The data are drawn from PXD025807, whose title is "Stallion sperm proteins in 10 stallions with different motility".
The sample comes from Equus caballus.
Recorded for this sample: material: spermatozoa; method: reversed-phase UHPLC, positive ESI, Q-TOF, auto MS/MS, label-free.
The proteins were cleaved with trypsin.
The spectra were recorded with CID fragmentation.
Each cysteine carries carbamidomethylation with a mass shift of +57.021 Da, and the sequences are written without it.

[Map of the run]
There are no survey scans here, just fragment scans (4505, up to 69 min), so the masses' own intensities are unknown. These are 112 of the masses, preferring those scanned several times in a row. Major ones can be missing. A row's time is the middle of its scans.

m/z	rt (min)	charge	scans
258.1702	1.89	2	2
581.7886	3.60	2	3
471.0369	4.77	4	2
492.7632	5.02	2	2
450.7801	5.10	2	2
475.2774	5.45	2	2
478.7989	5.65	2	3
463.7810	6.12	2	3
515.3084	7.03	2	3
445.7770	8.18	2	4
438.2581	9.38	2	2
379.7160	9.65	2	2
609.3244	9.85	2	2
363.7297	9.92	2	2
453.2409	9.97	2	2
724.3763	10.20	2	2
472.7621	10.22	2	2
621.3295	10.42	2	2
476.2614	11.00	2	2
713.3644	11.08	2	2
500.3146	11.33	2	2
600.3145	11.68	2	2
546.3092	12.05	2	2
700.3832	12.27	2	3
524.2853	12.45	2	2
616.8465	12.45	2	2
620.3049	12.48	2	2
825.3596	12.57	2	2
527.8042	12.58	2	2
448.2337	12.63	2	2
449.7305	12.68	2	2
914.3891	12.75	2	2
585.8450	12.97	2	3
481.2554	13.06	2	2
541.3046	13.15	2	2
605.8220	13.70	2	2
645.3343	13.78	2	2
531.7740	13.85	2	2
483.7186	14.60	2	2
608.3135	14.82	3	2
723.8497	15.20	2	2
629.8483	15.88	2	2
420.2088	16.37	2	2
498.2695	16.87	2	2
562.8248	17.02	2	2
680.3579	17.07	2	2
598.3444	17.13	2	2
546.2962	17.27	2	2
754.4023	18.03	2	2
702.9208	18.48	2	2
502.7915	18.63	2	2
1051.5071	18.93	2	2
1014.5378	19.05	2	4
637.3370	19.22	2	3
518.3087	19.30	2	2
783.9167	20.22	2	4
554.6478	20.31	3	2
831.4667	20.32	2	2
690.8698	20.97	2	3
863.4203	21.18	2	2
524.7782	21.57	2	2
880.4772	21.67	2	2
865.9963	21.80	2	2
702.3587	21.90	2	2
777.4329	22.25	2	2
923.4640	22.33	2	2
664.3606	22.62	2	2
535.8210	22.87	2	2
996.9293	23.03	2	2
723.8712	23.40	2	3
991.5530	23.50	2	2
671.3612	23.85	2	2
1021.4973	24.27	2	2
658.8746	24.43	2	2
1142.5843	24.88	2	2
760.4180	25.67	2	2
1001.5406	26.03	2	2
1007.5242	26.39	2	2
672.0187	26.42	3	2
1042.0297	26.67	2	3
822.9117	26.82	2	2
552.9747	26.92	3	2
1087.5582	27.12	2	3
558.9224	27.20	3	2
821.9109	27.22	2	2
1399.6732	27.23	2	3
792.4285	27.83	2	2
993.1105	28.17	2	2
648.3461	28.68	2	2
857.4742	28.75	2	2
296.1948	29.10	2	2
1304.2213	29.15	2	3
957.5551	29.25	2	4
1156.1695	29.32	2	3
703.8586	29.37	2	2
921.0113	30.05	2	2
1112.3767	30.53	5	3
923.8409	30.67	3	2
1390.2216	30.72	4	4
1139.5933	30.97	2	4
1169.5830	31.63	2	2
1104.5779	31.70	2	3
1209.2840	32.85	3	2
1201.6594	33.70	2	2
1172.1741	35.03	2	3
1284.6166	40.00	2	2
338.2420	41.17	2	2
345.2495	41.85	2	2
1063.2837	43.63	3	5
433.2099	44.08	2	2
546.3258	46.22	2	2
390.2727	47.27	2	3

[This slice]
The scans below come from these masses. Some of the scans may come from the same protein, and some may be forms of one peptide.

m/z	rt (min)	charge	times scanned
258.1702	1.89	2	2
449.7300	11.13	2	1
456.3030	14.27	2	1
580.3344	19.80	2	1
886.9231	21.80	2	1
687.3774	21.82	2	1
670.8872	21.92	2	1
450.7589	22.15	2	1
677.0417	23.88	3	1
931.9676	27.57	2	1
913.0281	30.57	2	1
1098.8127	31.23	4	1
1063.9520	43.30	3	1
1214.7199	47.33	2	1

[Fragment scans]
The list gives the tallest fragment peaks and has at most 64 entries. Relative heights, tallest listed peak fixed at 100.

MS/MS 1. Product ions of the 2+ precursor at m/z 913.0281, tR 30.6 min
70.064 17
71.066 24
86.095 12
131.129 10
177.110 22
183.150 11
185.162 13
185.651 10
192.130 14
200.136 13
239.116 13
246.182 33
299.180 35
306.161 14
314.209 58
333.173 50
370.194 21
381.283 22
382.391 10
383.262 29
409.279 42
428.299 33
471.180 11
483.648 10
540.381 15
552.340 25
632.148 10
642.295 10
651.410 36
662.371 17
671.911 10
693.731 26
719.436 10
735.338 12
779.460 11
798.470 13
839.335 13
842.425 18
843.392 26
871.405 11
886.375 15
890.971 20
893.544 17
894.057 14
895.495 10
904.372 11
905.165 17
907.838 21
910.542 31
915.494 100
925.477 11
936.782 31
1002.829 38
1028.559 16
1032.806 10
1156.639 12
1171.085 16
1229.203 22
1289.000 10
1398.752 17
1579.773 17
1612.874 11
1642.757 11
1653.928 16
Top candidate: VLTILEQLPGMVVVADK
Estimated confidence: highly likely
Source protein: Phospholipase B-like (PLBD2, F6X085)
Assigned peaks: {"70.064": "immonium P", "86.095": "immonium L/I", "185.162": "a2", "314.209": "b3", "333.173": "y3", "409.279": "b4-H2O", "540.381": "b5", "651.410": "b6-H2O", "779.460": "b7-H2O", "893.544": "b8-NH3", "915.494": "y9", "1156.639": "y11", "1398.752": "y13", "1612.874": "y15"}

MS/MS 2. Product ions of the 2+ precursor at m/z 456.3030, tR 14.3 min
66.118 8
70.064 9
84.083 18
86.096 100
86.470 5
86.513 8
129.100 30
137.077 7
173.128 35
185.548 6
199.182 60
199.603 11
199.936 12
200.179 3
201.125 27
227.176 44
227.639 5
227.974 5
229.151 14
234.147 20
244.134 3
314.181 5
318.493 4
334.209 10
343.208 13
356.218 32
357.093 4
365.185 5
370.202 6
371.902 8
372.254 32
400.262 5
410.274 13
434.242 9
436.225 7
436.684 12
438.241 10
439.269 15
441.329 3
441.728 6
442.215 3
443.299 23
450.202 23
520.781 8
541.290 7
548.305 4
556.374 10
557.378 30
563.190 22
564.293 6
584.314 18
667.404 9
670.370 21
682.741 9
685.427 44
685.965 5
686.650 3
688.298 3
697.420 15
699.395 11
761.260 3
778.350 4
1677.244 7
Top candidate: LLELAKPK
Estimated confidence: highly likely
Source protein: Sperm microtubule associated protein 2 (SPMAP2, A0A9L0SD37)
Assigned peaks: {"70.064": "immonium P", "86.096": "immonium L/I", "199.182": "a2", "227.176": "b2", "334.209": "y6-H2O++", "356.218": "b3", "372.254": "y3", "410.274": "int LAKP", "443.299": "y4", "556.374": "y5", "667.404": "y6-H2O", "685.427": "y6"}

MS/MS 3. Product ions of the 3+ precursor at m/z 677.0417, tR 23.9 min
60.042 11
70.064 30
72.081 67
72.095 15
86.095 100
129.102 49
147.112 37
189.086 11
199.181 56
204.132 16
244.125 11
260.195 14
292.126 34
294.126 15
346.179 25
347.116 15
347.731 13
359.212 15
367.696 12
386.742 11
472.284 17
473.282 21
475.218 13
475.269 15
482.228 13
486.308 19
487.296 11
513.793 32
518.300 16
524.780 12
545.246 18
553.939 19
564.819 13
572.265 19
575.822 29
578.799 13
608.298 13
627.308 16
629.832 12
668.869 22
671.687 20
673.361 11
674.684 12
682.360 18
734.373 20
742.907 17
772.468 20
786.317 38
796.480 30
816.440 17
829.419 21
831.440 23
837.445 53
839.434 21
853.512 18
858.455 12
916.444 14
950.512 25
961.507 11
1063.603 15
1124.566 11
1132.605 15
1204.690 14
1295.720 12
Top candidate: TKDEFLINSQTIEHIIK
Estimated confidence: highly likely
Source protein: Isoleucine--tRNA ligase, mitochondrial (IARS2, A0A3Q2I7V9)
Assigned peaks: {"86.095": "immonium L/I", "129.102": "y1-H2O", "147.112": "y1", "260.195": "y2", "367.696": "b6++", "734.373": "b6", "853.512": "y7", "961.507": "b8", "1295.720": "y11"}

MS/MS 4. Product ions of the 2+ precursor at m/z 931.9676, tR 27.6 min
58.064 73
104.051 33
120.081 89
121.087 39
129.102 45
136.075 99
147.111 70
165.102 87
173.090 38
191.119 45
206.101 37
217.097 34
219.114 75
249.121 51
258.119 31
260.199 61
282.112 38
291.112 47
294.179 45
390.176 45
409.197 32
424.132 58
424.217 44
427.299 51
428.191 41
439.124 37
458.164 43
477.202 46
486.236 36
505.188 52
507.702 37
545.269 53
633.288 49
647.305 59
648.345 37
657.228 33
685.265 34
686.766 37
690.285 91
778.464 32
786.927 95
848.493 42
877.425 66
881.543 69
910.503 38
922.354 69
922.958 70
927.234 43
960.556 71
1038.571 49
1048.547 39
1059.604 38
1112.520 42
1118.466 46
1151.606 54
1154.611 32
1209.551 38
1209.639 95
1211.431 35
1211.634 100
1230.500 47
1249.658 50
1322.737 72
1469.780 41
Top candidate: FAYCDFVQSCVLLLK
Estimated confidence: almost certain
Source protein: EF-hand calcium-binding domain-containing protein 6 (EFCAB6, A0A9L0TRB5)
Assigned peaks: {"120.081": "immonium F", "129.102": "y1-H2O", "136.075": "immonium Y", "147.111": "y1", "191.119": "a2", "219.114": "b2", "260.199": "y2", "657.228": "b5", "922.958": "precursor-H2O++", "960.556": "y8", "1059.604": "y9", "1118.466": "b9"}

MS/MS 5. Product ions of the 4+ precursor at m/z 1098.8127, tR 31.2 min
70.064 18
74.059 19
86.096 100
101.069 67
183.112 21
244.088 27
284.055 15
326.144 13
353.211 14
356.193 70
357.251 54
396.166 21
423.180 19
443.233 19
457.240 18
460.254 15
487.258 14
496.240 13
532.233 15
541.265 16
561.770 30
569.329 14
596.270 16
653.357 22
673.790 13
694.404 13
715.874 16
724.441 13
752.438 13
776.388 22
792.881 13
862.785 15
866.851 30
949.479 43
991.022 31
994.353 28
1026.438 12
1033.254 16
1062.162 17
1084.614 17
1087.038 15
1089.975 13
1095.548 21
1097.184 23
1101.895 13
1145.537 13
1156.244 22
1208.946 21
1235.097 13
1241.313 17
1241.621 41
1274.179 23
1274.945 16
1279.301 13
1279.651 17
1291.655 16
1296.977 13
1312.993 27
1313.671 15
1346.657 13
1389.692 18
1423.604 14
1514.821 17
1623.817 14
Top candidate: LNQTTLVASRPGLYYGQCSEICGSNHSFMPIVLELVPLK
Estimated confidence: about even
Source protein: Cytochrome c oxidase subunit 2 (MT-CO2, P48660), if the peptide is right
Assigned peaks: {"70.064": "immonium P", "74.059": "y1++", "86.096": "immonium L/I", "101.069": "immonium Q", "356.193": "b3", "357.251": "y3", "457.240": "b4", "541.265": "b5-NH3", "653.357": "b6-H2O", "752.438": "b7-H2O", "1084.614": "b10", "1241.313": "y33+++", "1312.993": "b35+++", "1514.821": "b14"}

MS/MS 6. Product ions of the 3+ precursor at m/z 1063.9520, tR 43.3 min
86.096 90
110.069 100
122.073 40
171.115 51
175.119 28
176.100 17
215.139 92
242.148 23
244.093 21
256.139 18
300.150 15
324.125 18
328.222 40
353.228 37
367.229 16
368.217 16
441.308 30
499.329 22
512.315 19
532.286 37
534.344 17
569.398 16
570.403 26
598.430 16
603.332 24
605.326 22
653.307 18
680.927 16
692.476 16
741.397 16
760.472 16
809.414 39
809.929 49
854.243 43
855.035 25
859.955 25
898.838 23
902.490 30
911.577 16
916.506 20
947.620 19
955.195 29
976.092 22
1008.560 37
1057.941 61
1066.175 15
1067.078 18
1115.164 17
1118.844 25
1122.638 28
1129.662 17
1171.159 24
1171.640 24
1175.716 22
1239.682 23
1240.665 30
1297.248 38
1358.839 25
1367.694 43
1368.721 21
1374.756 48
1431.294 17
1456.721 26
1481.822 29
Top candidate: no confident match
Some peaks fit a peptide that may have been co-isolated: TLLLGVLHVLDALLVHIEGHLQSLATQQR (3+, m/z 1063.28): y1 175.119, b2 215.139, b3 328.222, b4 441.308, y4 532.286, b13 1358.839, y12 1367.694

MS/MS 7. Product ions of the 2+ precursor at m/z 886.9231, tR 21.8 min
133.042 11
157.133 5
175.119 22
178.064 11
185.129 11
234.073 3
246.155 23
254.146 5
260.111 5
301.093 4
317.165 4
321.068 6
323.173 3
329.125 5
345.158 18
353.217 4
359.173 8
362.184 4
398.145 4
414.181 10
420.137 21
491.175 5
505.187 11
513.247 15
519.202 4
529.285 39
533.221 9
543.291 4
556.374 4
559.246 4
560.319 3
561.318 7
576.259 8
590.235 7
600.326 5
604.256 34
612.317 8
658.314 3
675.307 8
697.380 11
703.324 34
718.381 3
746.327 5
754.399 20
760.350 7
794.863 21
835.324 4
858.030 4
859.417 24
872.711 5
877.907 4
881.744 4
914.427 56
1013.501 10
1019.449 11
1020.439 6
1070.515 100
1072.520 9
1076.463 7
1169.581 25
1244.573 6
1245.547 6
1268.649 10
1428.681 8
Top candidate: LACCVVGVCGPAPWAR
Estimated confidence: almost certain
Source protein: Superoxide dismutase [Cu-Zn] (SOD3, A0A9L0SUY6)
Assigned peaks: {"133.042": "immonium C(cam)", "157.133": "a2", "175.119": "y1", "185.129": "b2", "246.155": "y2", "317.165": "a3", "321.068": "int CC", "323.173": "int GPAP", "345.158": "b3", "359.173": "int CVV", "414.181": "int VCGP", "420.137": "int CCV", "491.175": "int ACCV", "505.187": "b4", "519.202": "int CCVV", "529.285": "y4", "576.259": "a5", "600.326": "y5", "604.256": "b5", "697.380": "y6", "703.324": "b6", "754.399": "y7", "760.350": "b7", "794.863": "y14++", "859.417": "b8", "877.907": "precursor-H2O++", "914.427": "y8", "1013.501": "y9", "1019.449": "b9", "1070.515": "y10", "1076.463": "b10", "1169.581": "y11", "1244.573": "b12", "1268.649": "y12", "1428.681": "y13"}

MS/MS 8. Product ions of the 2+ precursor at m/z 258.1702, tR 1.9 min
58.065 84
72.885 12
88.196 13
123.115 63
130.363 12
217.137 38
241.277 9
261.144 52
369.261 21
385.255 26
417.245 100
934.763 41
Top candidate: no reliable match

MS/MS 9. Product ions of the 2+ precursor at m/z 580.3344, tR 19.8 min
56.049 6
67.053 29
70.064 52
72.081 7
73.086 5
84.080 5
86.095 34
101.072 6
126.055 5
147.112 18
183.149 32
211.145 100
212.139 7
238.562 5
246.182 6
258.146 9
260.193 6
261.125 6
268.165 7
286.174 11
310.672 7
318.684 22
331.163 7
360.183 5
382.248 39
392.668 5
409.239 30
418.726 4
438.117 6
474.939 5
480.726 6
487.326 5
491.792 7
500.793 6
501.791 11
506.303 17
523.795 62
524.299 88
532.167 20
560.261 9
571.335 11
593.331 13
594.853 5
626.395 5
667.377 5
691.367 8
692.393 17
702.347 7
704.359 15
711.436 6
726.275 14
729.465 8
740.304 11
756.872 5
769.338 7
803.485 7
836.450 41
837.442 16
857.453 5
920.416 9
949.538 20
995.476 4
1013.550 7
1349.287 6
Top candidate: LPLGSVSPYVK
Estimated confidence: highly likely
Source protein: Stabilizer of axonemal microtubules 4 (SAXO4, F7E1Q5)
Assigned peaks: {"70.064": "immonium P", "72.081": "immonium V", "84.080": "immonium K-NH3", "86.095": "immonium L/I", "147.112": "y1", "183.149": "a2", "211.145": "b2", "246.182": "y2", "258.146": "int LGS", "261.125": "int PY", "268.165": "int PLG", "331.163": "int GSVS", "409.239": "y3", "418.726": "y8++", "506.303": "y4", "523.795": "y10++", "571.335": "precursor-H2O++", "593.331": "y5", "692.393": "y6", "836.450": "y8", "949.538": "y9", "1013.550": "b10"}

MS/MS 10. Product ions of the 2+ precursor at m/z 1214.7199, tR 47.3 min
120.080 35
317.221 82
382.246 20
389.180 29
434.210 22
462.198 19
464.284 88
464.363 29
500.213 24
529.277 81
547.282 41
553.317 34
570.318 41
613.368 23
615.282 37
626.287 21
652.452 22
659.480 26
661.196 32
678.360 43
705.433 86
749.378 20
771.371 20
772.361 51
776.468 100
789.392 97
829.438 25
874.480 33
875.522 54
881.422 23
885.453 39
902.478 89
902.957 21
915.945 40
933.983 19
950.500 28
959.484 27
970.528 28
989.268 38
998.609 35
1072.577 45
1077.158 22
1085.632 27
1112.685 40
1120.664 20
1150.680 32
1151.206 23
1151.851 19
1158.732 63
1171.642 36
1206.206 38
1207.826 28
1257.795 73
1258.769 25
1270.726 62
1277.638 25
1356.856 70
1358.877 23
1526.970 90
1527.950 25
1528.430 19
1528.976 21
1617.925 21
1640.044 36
Top candidate: GAFGTLNQLGIVVGILVAQIFGLK
Estimated confidence: almost certain
Source protein: Solute carrier family 2, facilitated glucose transporter member 3 (SLC2A3, A0A9L0RYT5)
Assigned peaks: {"120.080": "immonium F", "317.221": "y3", "434.210": "b5", "464.284": "y4", "529.277": "b6-H2O", "547.282": "b6", "705.433": "y6", "771.371": "b8-H2O", "772.361": "b8-NH3", "776.468": "y7", "789.392": "b8", "874.480": "a9", "875.522": "y8", "885.453": "b9-NH3", "902.478": "b9", "959.484": "b10", "1072.577": "b11", "1077.158": "y21++", "1150.680": "y22++", "1158.732": "y11", "1171.642": "b12", "1206.206": "precursor-NH3++", "1257.795": "y12", "1270.726": "b13", "1356.856": "y13", "1526.970": "y15", "1640.044": "y16"}

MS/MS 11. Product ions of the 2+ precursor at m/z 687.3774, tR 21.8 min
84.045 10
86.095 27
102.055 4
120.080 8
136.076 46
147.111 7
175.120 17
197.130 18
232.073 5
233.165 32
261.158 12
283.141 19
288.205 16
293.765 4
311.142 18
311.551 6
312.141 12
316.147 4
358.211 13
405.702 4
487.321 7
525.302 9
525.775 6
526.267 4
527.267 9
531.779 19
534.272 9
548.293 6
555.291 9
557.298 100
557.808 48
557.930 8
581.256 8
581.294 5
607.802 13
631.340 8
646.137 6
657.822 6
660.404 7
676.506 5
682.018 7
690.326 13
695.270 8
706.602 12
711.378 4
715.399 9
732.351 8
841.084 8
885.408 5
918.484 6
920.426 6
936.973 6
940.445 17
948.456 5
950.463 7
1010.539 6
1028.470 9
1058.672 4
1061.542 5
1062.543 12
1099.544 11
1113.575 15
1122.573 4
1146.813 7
Top candidate: LFPVSDQAILDR
Estimated confidence: highly likely
Source protein: Stabilizer of axonemal microtubules 3 (SAXO3, A0A5F5PXQ9)
Assigned peaks: {"86.095": "immonium L/I", "120.080": "immonium F", "175.120": "y1", "233.165": "a2", "261.158": "b2", "358.211": "b3", "548.293": "y10-H2O++", "557.298": "y10++", "715.399": "y6", "1113.575": "y10"}

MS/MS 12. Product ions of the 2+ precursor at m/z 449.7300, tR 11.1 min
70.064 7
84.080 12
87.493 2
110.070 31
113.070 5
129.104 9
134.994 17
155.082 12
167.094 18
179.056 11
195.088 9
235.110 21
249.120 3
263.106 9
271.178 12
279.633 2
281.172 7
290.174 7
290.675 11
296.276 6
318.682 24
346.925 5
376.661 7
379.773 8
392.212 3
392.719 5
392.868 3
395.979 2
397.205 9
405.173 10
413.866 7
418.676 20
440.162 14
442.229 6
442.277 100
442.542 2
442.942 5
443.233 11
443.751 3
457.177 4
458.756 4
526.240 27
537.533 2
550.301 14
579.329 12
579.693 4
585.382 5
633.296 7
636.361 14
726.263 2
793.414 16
Top candidate: DFGHPGLR
Estimated confidence: highly likely
Source protein: Ciliary microtubule inner protein 2A (CIMIP2A, F6ZE89)
Assigned peaks: {"70.064": "immonium P", "110.070": "immonium H", "155.082": "int PG", "167.094": "int GH-CO", "195.088": "int GH", "235.110": "a2", "263.106": "b2", "271.178": "y2-NH3", "290.174": "y5++", "318.682": "y6++", "392.212": "y7++", "442.277": "y4", "457.177": "b4", "579.329": "y5", "636.361": "y6"}

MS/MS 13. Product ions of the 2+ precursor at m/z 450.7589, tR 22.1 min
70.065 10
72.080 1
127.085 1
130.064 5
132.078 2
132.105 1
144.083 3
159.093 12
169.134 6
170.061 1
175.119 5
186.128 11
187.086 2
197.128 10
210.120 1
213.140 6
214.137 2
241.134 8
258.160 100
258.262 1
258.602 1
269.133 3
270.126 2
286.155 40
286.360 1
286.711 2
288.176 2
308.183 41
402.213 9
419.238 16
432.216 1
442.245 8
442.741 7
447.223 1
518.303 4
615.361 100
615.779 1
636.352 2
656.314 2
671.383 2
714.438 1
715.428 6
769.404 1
Top candidate: WVPVPFR
Estimated confidence: almost certain
Source protein: BPI fold-containing family A member 1 (A0A5F5PKG3)
Assigned peaks: {"70.065": "immonium P", "72.080": "immonium V", "159.093": "immonium W", "169.134": "int VP-CO", "175.119": "y1", "197.128": "int VP", "258.160": "a2", "286.155": "b2", "308.183": "y5++", "402.213": "y3-NH3", "419.238": "y3", "442.245": "precursor-NH3++", "518.303": "y4", "615.361": "y5", "714.438": "y6"}

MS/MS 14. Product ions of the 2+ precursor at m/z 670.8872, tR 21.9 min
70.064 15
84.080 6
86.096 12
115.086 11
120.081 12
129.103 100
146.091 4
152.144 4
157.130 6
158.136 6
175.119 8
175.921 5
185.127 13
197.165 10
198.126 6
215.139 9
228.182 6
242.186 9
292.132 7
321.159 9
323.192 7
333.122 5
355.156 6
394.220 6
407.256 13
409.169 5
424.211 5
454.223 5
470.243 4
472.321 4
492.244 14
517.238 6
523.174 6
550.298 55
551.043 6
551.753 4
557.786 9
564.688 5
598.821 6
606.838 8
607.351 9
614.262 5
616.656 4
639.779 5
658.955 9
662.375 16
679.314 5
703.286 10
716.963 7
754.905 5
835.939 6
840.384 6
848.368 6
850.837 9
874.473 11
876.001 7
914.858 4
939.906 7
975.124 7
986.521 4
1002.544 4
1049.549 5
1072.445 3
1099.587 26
Top candidate: KLPQELCALIR
Estimated confidence: almost certain
Source protein: Mitochondrial-processing peptidase subunit alpha (PMPCA, A0A9L0SL90)
Assigned peaks: {"70.064": "immonium P", "84.080": "immonium K-NH3", "86.096": "immonium L/I", "175.119": "y1", "242.186": "b2", "472.321": "y4", "550.298": "y9++", "606.838": "y10++", "662.375": "precursor-NH3++", "874.473": "y7", "1002.544": "y8", "1099.587": "y9"}

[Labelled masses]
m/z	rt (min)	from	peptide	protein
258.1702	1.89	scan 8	unknown	-
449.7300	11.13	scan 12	DFGHPGLR	CIMIP2A
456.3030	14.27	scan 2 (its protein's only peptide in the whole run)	LLELAKPK	SPMAP2 (rests on one peptide)
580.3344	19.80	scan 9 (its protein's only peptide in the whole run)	LPLGSVSPYVK	SAXO4 (rests on one peptide)
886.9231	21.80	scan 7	LACCVVGVCGPAPWAR	SOD3
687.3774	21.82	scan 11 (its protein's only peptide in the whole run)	LFPVSDQAILDR	SAXO3 (rests on one peptide)
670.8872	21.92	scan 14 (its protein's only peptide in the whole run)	KLPQELCALIR	PMPCA (rests on one peptide)
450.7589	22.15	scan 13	WVPVPFR	BPI fold-containing family A member 1 (A0A5F5PKG3)
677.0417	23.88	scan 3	TKDEFLINSQTIEHIIK	IARS2
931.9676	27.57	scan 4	FAYCDFVQSCVLLLK	EFCAB6
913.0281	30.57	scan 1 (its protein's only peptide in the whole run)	VLTILEQLPGMVVVADK	PLBD2 (rests on one peptide)
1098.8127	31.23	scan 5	LNQTTLVASRPGLYYGQCSEICGSNHSFMPIVLELVPLK (uncertain)	MT-CO2, if the peptide is right
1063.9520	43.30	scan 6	unknown	-
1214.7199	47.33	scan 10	GAFGTLNQLGIVVGILVAQIFGLK	SLC2A3